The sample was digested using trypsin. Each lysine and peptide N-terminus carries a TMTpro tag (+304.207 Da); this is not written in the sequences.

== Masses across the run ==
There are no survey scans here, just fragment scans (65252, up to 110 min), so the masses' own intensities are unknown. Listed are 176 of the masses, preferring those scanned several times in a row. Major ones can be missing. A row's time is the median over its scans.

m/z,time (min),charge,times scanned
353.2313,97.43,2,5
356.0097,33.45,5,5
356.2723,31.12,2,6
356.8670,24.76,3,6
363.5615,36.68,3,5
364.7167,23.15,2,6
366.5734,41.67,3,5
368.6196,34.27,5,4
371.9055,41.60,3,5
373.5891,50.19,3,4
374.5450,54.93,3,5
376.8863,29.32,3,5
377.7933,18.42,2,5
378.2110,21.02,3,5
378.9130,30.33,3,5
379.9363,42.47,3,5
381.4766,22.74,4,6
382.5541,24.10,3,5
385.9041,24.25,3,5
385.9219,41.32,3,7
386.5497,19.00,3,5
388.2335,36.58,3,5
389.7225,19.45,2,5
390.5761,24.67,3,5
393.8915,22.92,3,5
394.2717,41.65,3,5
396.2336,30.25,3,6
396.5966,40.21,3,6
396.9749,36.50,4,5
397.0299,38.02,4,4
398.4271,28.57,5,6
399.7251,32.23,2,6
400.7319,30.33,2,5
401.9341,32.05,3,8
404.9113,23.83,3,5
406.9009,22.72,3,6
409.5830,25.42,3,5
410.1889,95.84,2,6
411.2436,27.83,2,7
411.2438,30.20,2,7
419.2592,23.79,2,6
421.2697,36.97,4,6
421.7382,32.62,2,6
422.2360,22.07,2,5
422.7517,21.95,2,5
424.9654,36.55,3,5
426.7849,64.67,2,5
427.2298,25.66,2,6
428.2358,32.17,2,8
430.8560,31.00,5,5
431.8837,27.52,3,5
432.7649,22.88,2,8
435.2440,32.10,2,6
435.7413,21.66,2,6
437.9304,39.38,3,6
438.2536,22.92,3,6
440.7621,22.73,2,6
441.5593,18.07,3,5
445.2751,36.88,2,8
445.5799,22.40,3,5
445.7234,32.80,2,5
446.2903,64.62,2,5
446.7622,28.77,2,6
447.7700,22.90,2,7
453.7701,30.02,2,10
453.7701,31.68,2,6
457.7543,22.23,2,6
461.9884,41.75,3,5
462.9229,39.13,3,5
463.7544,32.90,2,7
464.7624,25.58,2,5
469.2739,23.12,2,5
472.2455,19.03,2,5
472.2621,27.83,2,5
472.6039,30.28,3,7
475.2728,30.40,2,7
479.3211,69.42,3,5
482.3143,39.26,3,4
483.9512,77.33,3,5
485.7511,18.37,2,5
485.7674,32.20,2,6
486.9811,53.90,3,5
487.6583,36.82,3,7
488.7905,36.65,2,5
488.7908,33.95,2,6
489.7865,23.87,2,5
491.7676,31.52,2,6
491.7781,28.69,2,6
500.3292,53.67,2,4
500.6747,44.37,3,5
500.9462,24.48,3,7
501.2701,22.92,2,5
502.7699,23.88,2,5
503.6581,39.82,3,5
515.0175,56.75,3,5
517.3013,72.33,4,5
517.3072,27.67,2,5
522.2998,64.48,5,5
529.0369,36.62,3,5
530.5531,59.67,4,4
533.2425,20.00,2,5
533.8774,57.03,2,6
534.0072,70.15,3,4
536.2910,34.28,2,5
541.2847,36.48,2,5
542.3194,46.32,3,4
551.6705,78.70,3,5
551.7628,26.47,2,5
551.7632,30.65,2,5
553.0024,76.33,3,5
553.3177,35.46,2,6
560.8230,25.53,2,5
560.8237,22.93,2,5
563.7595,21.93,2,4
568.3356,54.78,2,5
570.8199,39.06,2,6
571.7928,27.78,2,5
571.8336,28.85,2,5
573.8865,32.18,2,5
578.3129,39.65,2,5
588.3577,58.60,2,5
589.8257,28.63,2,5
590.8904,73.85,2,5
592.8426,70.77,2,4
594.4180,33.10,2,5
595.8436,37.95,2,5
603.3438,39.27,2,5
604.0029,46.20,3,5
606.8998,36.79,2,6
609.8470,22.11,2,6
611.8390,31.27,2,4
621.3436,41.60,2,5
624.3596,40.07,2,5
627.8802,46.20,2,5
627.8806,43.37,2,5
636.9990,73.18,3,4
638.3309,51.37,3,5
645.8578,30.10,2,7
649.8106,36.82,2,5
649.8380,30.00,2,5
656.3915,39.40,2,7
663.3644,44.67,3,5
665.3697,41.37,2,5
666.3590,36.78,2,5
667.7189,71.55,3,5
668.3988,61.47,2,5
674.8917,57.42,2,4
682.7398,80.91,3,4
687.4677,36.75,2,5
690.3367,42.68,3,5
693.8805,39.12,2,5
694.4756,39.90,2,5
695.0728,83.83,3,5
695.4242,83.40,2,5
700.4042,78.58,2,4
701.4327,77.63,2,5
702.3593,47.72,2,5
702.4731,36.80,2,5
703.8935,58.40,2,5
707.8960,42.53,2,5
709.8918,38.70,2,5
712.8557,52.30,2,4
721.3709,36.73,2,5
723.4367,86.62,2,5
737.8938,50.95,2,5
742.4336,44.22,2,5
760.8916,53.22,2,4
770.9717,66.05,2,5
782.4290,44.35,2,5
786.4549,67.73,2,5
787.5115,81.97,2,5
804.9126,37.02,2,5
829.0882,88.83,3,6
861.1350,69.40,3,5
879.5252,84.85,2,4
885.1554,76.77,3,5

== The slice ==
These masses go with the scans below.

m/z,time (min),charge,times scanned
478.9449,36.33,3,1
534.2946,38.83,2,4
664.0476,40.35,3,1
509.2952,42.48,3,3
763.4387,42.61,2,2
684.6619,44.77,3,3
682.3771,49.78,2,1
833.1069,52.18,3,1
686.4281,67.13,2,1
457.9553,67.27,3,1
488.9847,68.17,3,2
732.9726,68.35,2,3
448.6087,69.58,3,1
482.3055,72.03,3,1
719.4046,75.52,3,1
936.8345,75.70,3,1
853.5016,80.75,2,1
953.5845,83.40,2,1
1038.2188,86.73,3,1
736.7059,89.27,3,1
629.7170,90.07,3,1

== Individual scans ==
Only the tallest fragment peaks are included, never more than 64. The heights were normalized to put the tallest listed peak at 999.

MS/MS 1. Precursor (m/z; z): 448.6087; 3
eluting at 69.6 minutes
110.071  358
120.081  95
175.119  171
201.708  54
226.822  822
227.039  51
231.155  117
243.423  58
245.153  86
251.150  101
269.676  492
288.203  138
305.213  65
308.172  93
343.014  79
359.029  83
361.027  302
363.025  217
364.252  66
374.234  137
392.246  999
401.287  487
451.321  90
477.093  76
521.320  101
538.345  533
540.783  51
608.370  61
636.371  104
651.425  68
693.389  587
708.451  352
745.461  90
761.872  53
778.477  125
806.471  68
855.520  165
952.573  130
Peaks accounted for: 175.119 (y1), 288.203 (y2), 401.287 (y3), 538.345 (y4), 269.676 (y4^2), 651.425 (y5), 708.451 (y6), 855.520 (y7), 952.573 (y8), 392.246 (b1), 636.371 (b3), 693.389 (b4), 806.471 (b5), 521.320 (y4-NH3), 364.252 (a1), 608.370 (a3), 778.477 (a5), 251.150 (int. IH), 308.172 (int. GIH), 110.071 (H immonium), 120.081 (F immonium), 305.213 (intact tag)
Interpretation: SPFGIHLIR [very high]

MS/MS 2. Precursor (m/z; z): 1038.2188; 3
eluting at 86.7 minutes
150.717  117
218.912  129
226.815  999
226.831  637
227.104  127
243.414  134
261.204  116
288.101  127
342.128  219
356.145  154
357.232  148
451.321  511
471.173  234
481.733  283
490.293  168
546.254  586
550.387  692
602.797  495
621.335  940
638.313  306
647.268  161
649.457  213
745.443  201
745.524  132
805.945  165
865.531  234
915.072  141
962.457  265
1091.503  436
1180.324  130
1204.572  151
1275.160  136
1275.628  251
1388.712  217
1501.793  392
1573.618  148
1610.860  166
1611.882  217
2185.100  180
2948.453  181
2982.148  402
Peaks accounted for: 451.321 (y1), 550.387 (y2), 649.457 (y3), 865.531 (y5), 1610.860 (y11), 805.945 (y11^2), 490.293 (b2), 621.335 (b3), 962.457 (b6), 1091.503 (b7), 1204.572 (b8), 1275.628 (b9), 1388.712 (b10), 1501.793 (b11), 227.104 (int. PE), 342.128 (int. PED), 356.145 (int. PEE), 471.173 (int. PEDE), 647.268 (int. PEEYQ)
Interpretation: GQMPEDEIALLPEEYQVESVVK via the M+1 peak [very high]

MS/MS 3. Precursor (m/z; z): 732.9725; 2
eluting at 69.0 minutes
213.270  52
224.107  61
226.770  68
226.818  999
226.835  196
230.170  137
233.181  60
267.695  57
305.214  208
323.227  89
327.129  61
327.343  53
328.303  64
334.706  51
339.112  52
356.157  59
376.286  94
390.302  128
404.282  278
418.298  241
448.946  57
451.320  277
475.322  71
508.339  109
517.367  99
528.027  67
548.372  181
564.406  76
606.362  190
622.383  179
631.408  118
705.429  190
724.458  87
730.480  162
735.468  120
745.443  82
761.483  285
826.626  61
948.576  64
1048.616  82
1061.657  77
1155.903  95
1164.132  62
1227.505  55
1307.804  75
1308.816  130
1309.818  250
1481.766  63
Peaks accounted for: 451.320 (y1), 508.339 (y2), 622.383 (y3), 735.468 (y4), 948.576 (y6), 1061.657 (y7), 404.282 (b1), 517.367 (b2), 631.408 (b3), 730.480 (b4), 376.286 (a1), 724.458 (prec-NH3^2), 305.214 (intact tag)
Interpretation: VINVINGK [very high]

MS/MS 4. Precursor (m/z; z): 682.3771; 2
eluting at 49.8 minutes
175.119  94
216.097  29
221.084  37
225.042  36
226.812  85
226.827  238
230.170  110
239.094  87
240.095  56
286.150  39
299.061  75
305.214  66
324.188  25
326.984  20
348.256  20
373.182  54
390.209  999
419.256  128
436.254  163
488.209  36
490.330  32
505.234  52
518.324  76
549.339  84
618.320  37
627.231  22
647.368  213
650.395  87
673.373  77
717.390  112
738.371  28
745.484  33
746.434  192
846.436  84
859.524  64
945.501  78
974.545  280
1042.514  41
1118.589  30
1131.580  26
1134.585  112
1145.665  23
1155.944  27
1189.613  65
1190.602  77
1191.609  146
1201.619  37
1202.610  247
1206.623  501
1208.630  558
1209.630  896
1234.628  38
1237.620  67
Peaks accounted for: 175.119 (y1), 390.209 (y4), 505.234 (y5), 618.320 (y6), 717.390 (y7), 846.436 (y8), 945.501 (y9), 419.256 (b1), 518.324 (b2), 647.368 (b3), 746.434 (b4), 859.524 (b5), 974.545 (b6), 1118.589 (b8), 286.150 (y3-NH3), 373.182 (y4-NH3), 488.209 (y5-NH3), 490.330 (a2), 673.373 (prec-H2O^2), 216.097 (int. SGA), 305.214 (intact tag)
Interpretation: NVEVLDSGAR [very high]

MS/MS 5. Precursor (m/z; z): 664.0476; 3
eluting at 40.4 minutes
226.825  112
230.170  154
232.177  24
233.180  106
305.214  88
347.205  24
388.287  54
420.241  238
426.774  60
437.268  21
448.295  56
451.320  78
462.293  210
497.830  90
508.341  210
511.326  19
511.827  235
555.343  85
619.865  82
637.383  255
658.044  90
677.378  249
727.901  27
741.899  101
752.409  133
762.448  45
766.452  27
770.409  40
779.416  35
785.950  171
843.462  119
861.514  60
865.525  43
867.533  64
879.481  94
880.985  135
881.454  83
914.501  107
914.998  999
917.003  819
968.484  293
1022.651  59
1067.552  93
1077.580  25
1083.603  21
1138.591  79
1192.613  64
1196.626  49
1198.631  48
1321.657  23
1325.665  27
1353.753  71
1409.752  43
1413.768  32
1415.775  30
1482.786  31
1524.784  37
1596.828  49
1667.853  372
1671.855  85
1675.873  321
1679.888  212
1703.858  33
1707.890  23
Peaks accounted for: 451.320 (y1), 508.341 (y2), 637.383 (y3), 752.409 (y4), 881.454 (y5), 968.484 (y6), 1067.552 (y7), 1138.591 (y8), 785.950 (y9^2), 420.241 (b1), 426.774 (b2^2), 462.293 (b3^2), 1022.651 (b4), 511.827 (b4^2), 555.343 (b5^2), 619.865 (b6^2), 1353.753 (b7), 677.378 (b7^2), 1482.786 (b8), 741.899 (b8^2), 770.409 (b9^2), 658.044 (prec-H2O^3), 305.214 (intact tag)
Interpretation: DKAVSEDEGK [very high]

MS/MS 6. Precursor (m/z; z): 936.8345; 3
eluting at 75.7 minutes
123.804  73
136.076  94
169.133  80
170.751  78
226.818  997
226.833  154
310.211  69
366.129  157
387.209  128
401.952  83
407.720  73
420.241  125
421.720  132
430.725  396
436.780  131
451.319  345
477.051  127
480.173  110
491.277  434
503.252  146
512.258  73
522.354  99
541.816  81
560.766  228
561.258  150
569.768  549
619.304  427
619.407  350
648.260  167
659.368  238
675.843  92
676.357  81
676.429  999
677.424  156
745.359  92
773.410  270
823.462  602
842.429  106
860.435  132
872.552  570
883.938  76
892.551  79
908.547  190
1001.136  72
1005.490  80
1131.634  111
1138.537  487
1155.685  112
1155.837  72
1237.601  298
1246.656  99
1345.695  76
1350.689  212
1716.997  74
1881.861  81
Peaks accounted for: 451.319 (y1), 522.354 (y2), 619.407 (y3), 310.211 (y3^2), 676.429 (y4), 872.552 (y6), 436.780 (y6^2), 1131.634 (y9), 1246.656 (y10), 420.241 (b1), 491.277 (b2), 659.368 (b4), 773.410 (b5), 860.435 (b6), 1138.537 (b8), 1237.601 (b9), 1350.689 (b10), 842.429 (b6-H2O), 1005.490 (b7-H2O), 366.129 (int. SYD), 480.173 (int. NSYD), 136.076 (Y immonium)
Interpretation: DAAPNSYDVIIVDGSDPVGPAK [moderate]; alternatively DAPANSYDVIIVDGSDPVGPAK [very low]
More than one sequence is compatible with the scan.

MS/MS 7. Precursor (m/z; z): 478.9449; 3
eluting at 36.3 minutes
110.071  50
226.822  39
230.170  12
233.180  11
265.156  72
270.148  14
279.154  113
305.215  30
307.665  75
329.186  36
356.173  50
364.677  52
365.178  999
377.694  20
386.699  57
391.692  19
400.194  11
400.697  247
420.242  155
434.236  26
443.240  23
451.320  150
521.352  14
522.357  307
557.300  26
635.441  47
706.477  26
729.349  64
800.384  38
Peaks accounted for: 451.320 (y1), 522.357 (y2), 635.441 (y3), 706.477 (y4), 420.242 (b1), 557.300 (b2), 279.154 (b2^2), 307.665 (b3^2), 729.349 (b4), 365.178 (b4^2), 800.384 (b5), 400.697 (b5^2), 270.148 (b2-H2O^2), 356.173 (b4-H2O^2), 391.692 (b5-H2O^2), 110.071 (H immonium), 305.215 (intact tag)
Interpretation: DHGDAIAK [very high]

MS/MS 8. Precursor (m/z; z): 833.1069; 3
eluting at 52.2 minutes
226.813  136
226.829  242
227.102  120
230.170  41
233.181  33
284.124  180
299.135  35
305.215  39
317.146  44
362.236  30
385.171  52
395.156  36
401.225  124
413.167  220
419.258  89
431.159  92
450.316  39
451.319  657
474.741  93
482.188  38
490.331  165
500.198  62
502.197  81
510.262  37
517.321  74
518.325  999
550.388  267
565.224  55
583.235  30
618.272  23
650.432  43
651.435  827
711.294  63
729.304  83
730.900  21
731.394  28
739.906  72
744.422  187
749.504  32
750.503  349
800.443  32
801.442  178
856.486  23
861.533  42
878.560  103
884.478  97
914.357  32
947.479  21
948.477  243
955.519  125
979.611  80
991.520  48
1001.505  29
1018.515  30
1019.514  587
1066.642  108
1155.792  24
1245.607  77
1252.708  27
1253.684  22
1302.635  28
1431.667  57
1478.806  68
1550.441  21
Peaks accounted for: 451.319 (y1), 550.388 (y2), 651.435 (y3), 750.503 (y4), 878.560 (y5), 979.611 (y6), 1066.642 (y7), 1252.708 (y9), 1478.806 (y11), 739.906 (y11^2), 362.236 (b1), 419.258 (b2), 518.325 (b3), 744.422 (b5), 801.442 (b6), 948.477 (b7), 1019.514 (b8), 1245.607 (b10), 1302.635 (b11), 1431.667 (b12), 861.533 (y5-NH3), 730.900 (y11-H2O^2), 731.394 (y11-NH3^2), 884.478 (b7-CH4SO), 955.519 (b8-CH4SO), 1001.505 (b8-H2O), 490.331 (a3), 991.520 (a8), 227.102 (int. PE), 284.124 (int. PEG), 299.135 (int. STQ-H2O), 317.146 (int. STQ), 413.167 (int. PEGE), 431.159 (int. PEGM(ox)), 500.198 (int. PEGES), 502.197 (int. PEGM(ox)A), 305.215 (intact tag)
Interpretation: GGVPEGM(ox)APEGESTQVTVK [very high]

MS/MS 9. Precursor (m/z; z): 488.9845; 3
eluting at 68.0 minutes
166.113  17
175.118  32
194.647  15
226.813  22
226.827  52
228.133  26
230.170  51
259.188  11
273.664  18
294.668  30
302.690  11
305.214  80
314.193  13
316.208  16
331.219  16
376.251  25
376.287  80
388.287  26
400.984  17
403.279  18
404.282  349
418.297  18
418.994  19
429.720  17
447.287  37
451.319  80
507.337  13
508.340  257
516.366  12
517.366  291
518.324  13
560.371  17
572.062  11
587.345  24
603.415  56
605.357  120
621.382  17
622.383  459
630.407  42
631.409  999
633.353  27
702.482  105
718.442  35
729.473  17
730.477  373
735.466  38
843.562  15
Same neutral mass as scan 3, in a different charge state. Recurring here: that scan's b1, b2, b3, b4, y1, y2, y3 and y4.
Peaks accounted for: 451.319 (y1), 508.340 (y2), 622.383 (y3), 735.466 (y4), 404.282 (b1), 517.366 (b2), 631.409 (b3), 730.477 (b4), 843.562 (b5), 605.357 (y3-NH3), 718.442 (y4-NH3), 376.287 (a1), 603.415 (a3), 702.482 (a4), 228.133 (int. IN), 305.214 (intact tag)
Interpretation: VINVINGK [very high]

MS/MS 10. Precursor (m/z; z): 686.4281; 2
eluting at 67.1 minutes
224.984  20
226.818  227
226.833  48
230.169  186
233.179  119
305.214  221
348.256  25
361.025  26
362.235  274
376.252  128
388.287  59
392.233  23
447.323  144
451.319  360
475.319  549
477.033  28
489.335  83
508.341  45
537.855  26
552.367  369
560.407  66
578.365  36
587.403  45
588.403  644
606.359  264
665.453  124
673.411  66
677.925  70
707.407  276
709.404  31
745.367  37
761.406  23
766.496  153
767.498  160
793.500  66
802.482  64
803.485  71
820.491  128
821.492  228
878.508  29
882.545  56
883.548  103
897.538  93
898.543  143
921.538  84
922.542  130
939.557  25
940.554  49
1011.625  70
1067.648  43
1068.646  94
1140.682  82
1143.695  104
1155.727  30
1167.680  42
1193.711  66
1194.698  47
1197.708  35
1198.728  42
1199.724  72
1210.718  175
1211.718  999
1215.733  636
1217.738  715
Peaks accounted for: 451.319 (y1), 552.367 (y2), 665.453 (y3), 766.496 (y4), 897.538 (y5), 362.235 (b1), 475.319 (b2), 606.359 (b3), 707.407 (b4), 820.491 (b5), 921.538 (b6), 802.482 (b5-H2O), 447.323 (a2), 578.365 (a3), 305.214 (intact tag)
Interpretation: GLMTITK [very high]

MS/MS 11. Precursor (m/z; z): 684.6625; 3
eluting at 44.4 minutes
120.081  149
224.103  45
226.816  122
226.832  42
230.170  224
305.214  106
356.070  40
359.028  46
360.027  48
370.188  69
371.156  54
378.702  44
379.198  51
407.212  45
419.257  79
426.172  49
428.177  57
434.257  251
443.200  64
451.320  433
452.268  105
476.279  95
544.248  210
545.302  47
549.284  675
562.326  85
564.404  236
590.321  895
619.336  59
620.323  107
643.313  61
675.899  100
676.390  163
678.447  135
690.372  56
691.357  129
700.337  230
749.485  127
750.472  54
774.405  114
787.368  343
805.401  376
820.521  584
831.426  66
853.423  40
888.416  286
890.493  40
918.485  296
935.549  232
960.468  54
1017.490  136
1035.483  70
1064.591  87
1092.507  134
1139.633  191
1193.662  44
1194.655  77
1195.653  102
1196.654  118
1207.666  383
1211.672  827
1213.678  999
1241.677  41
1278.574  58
Peaks accounted for: nothing assigned
Interpretation: none found

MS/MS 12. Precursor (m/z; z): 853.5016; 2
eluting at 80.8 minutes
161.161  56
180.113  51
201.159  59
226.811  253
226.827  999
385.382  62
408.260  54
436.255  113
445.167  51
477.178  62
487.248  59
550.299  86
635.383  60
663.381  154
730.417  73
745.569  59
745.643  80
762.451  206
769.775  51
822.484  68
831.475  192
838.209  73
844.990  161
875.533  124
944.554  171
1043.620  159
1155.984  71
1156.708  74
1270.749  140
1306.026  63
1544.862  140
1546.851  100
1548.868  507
Peaks accounted for: 730.417 (y8), 831.475 (y9), 944.554 (y10), 1043.620 (y11), 1156.708 (y12), 1270.749 (y13), 436.255 (b1), 550.299 (b2), 663.381 (b3), 762.451 (b4), 875.533 (b5), 408.260 (a1), 635.383 (a3), 844.990 (prec-NH3^2)
Interpretation: MNIVITGGTGLIGR [high]

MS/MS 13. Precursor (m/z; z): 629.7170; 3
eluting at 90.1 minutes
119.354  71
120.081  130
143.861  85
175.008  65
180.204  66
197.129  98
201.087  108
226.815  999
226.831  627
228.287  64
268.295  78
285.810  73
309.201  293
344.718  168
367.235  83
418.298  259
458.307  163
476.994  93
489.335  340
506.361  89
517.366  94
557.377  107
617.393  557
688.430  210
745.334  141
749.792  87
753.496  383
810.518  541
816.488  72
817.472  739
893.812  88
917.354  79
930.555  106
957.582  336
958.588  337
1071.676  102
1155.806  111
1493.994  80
Peaks accounted for: 458.307 (y4), 557.377 (y5), 753.496 (y7), 810.518 (y8), 957.582 (y9), 418.298 (b1), 489.335 (b2), 617.393 (b3), 688.430 (b4), 817.472 (b5), 930.555 (b6), 197.129 (int. PV), 201.087 (int. AE), 367.235 (int. PVVA), 120.081 (F immonium), 958.588 (y9 13C)
Interpretation: LAQAEIFGPVVAVIR [very high]

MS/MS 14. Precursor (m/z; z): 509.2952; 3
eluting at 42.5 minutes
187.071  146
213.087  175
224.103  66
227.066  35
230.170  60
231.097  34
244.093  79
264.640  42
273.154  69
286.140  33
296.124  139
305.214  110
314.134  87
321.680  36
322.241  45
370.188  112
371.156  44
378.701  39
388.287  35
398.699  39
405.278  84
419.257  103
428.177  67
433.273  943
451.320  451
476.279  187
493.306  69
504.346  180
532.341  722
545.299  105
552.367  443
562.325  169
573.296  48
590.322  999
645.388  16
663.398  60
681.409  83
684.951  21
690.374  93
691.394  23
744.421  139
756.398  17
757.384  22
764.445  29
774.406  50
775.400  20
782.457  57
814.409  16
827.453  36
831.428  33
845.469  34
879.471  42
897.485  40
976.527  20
Peaks accounted for: 451.320 (y1), 552.367 (y2), 681.409 (y3), 782.457 (y4), 897.485 (y5), 433.273 (b1), 532.341 (b2), 744.421 (b4), 845.469 (b5), 663.398 (y3-H2O), 764.445 (y4-H2O), 879.471 (y5-H2O), 976.527 (y6-H2O), 827.453 (b5-H2O), 405.278 (a1), 504.346 (a2), 213.087 (int. PD), 231.097 (int. TE), 296.124 (int. PDT-H2O), 314.134 (int. PDT), 305.214 (intact tag)
Interpretation: QVPDTETK [very high]

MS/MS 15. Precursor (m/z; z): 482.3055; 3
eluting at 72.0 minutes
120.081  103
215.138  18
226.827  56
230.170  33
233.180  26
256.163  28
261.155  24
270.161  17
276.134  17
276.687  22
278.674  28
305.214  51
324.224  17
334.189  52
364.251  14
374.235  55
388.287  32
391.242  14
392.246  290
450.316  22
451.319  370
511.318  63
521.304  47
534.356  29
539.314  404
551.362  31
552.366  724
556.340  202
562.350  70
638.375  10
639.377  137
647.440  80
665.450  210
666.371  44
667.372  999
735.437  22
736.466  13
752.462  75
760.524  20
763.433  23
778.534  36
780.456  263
Peaks accounted for: 451.319 (y1), 552.366 (y2), 276.687 (y2^2), 665.450 (y3), 778.534 (y4), 392.246 (b1), 539.314 (b2), 667.372 (b3), 780.456 (b4), 534.356 (y2-H2O), 647.440 (y3-H2O), 324.224 (y3-H2O^2), 760.524 (y4-H2O), 521.304 (b2-H2O), 763.433 (b4-NH3), 364.251 (a1), 511.318 (a2), 639.377 (a3), 752.462 (a4), 215.138 (int. LT), 276.134 (int. FQ), 120.081 (F immonium), 305.214 (intact tag)
Interpretation: SFQILTK [very high]

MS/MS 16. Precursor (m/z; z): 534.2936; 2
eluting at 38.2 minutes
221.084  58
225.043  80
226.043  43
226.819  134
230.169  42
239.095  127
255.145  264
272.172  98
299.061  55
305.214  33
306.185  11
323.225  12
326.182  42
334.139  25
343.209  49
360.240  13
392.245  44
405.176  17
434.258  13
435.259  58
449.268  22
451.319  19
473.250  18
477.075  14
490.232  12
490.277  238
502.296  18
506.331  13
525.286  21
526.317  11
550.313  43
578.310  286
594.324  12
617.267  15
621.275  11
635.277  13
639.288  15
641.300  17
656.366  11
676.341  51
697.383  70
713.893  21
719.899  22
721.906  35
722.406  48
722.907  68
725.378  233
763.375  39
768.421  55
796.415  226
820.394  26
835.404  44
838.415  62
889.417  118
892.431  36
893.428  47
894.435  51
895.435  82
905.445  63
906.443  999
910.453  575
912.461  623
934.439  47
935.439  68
Peaks accounted for: 272.172 (y2), 343.209 (y3), 490.277 (y4), 676.341 (y6), 392.245 (b1), 449.268 (b2), 578.310 (b3), 725.378 (b4), 796.415 (b5), 255.145 (y2-NH3), 326.182 (y3-NH3), 473.250 (y4-NH3), 550.313 (a3), 697.383 (a4), 768.421 (a5), 525.286 (prec-H2O^2), 334.139 (int. GEF), 405.176 (int. GEFA), 305.214 (intact tag)
Interpretation: SGEFAPR [very high]

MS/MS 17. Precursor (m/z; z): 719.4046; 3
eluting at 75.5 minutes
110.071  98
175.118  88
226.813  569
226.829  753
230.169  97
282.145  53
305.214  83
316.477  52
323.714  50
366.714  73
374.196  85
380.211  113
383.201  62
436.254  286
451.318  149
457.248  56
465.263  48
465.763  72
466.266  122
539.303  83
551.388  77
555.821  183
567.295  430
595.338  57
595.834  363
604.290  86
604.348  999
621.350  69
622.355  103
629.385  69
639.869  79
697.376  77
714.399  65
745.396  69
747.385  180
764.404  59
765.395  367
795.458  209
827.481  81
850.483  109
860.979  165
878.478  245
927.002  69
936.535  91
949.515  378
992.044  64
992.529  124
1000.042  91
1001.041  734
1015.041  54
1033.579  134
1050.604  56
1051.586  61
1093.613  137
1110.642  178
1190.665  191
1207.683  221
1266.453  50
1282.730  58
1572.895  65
Peaks accounted for: 175.118 (y1), 714.399 (y6), 827.481 (y7), 1110.642 (y10), 555.821 (y10^2), 1207.683 (y11), 604.348 (y11^2), 639.869 (y12^2), 795.458 (y15^2), 860.979 (y16^2), 436.254 (b1), 567.295 (b2), 765.395 (b4), 878.478 (b5), 949.515 (b6), 697.376 (y6-NH3), 1093.613 (y10-NH3), 1190.665 (y11-NH3), 595.338 (y11-H2O^2), 595.834 (y11-NH3^2), 1572.895 (y15-NH3), 747.385 (b4-H2O), 539.303 (a2), 850.483 (a5), 282.145 (int. PPS), 305.214 (intact tag)
Interpretation: MMPTLAPPSVLSAPQRR [very high]

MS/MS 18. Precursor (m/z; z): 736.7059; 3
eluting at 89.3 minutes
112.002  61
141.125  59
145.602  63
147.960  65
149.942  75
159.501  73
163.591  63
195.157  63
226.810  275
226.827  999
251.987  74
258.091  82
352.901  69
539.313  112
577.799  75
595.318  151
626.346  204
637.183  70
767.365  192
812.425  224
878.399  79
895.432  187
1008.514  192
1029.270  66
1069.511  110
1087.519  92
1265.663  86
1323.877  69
Peaks accounted for: 595.318 (y5), 767.365 (y7), 895.432 (y8), 1008.514 (y9), 1265.663 (y12), 539.313 (b2), 626.346 (b3), 812.425 (b4), 1087.519 (b7), 878.399 (y8-NH3), 1069.511 (b7-H2O)
Interpretation: YASWMGSILQGDLGYSR [very high]

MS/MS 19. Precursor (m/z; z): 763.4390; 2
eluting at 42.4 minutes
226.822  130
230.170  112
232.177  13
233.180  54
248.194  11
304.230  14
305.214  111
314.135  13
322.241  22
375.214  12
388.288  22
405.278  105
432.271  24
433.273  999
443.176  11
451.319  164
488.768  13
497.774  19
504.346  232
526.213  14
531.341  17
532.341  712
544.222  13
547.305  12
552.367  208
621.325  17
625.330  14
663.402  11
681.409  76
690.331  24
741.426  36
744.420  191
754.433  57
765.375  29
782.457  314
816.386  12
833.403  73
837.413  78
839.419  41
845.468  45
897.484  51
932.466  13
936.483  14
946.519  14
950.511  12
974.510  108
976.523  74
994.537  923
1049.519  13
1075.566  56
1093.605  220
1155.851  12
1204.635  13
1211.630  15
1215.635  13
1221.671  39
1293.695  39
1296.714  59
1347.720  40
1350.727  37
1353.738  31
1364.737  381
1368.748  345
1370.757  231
The same neutral mass as scan 14, in a different charge state and at about the same time. Recurring here: scan 14's b2, b4, b5, y1, y2, y3, y4 and y5.
Peaks accounted for: 451.319 (y1), 552.367 (y2), 681.409 (y3), 782.457 (y4), 897.484 (y5), 994.537 (y6), 497.774 (y6^2), 1093.605 (y7), 547.305 (y7^2), 433.273 (b1), 532.341 (b2), 744.420 (b4), 845.468 (b5), 974.510 (b6), 1075.566 (b7), 663.402 (y3-H2O), 976.523 (y6-H2O), 488.768 (y6-H2O^2), 405.278 (a1), 504.346 (a2), 946.519 (a6), 754.433 (prec-H2O^2), 314.135 (int. PDT), 443.176 (int. PDTE), 544.222 (int. PDTET), 305.214 (intact tag)
Interpretation: QVPDTETK [very high]

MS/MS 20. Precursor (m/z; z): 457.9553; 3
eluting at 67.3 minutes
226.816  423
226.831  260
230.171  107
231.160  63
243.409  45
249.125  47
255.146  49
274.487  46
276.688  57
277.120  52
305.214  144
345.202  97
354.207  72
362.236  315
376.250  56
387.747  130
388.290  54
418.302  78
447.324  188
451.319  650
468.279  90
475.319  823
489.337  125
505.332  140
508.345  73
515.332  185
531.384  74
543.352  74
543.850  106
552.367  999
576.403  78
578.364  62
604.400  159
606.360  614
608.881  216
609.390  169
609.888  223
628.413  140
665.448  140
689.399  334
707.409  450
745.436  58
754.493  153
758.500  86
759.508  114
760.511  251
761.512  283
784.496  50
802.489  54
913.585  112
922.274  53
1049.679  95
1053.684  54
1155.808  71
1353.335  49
Same neutral mass as scan 10, at another charge and at about the same time. The peaks in common include scan 10's b1, b2, b3, b4, y1, y2 and y3.
Peaks accounted for: 451.319 (y1), 552.367 (y2), 276.688 (y2^2), 665.448 (y3), 362.236 (b1), 475.319 (b2), 606.360 (b3), 707.409 (b4), 689.399 (b4-H2O), 447.324 (a2), 578.364 (a3), 305.214 (intact tag)
Interpretation: GLMTITK [very high]

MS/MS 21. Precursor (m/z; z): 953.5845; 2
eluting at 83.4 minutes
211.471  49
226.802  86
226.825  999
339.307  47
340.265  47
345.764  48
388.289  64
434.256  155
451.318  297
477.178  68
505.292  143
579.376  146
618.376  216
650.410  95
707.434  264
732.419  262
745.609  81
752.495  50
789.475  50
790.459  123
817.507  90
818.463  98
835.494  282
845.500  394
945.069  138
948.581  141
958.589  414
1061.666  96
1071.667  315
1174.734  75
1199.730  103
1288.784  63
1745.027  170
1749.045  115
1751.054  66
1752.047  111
Peaks accounted for: 451.318 (y1), 579.376 (y2), 650.410 (y3), 707.434 (y4), 835.494 (y5), 948.581 (y6), 1061.666 (y7), 1174.734 (y8), 1288.784 (y9), 434.256 (b1), 505.292 (b2), 618.376 (b3), 732.419 (b4), 845.500 (b5), 958.589 (b6), 1071.667 (b7), 1199.730 (b8), 818.463 (y5-NH3), 817.507 (a5), 945.069 (prec-NH3^2)
Interpretation: EALNLLIQGAQK [very high]

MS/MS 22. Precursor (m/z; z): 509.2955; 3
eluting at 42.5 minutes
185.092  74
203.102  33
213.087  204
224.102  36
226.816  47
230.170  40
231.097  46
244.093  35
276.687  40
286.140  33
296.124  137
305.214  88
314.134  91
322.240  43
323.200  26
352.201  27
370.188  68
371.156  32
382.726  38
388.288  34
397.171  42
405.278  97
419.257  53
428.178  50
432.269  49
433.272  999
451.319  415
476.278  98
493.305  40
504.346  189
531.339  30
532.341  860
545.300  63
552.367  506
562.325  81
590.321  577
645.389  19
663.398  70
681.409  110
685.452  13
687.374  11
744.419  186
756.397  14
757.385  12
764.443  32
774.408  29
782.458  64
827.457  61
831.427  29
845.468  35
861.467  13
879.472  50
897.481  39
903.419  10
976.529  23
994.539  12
The same precursor as scan 14 and at about the same time. Recurring here: scan 14's b2, b4, b5, y1, y2, y3, y4 and y5.
Peaks accounted for: 451.319 (y1), 552.367 (y2), 276.687 (y2^2), 681.409 (y3), 782.458 (y4), 897.481 (y5), 994.539 (y6), 433.272 (b1), 532.341 (b2), 744.419 (b4), 845.468 (b5), 663.398 (y3-H2O), 764.443 (y4-H2O), 382.726 (y4-H2O^2), 879.472 (y5-H2O), 976.529 (y6-H2O), 827.457 (b5-H2O), 405.278 (a1), 504.346 (a2), 185.092 (int. PD-CO), 203.102 (int. TE-CO), 213.087 (int. PD), 231.097 (int. TE), 296.124 (int. PDT-H2O), 314.134 (int. PDT), 305.214 (intact tag)
Interpretation: QVPDTETK [very high]

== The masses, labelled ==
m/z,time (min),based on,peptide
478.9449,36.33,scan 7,DHGDAIAK
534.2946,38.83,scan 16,SGEFAPR
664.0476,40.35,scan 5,DKAVSEDEGK
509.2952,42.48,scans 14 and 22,QVPDTETK
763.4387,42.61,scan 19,QVPDTETK
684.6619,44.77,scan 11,unlabelled
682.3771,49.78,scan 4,NVEVLDSGAR
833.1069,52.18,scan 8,GGVPEGM(ox)APEGESTQVTVK
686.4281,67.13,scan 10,GLMTITK
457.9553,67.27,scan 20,GLMTITK
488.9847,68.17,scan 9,VINVINGK
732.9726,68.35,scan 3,VINVINGK
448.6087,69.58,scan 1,SPFGIHLIR
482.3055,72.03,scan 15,SFQILTK
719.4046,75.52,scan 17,MMPTLAPPSVLSAPQRR
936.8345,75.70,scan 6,DAAPNSYDVIIVDGSDPVGPAK (uncertain)
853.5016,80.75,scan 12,MNIVITGGTGLIGR
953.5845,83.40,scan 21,EALNLLIQGAQK
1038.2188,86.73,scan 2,GQMPEDEIALLPEEYQVESVVK via the M+1 peak
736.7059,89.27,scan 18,YASWMGSILQGDLGYSR
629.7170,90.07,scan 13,LAQAEIFGPVVAVIR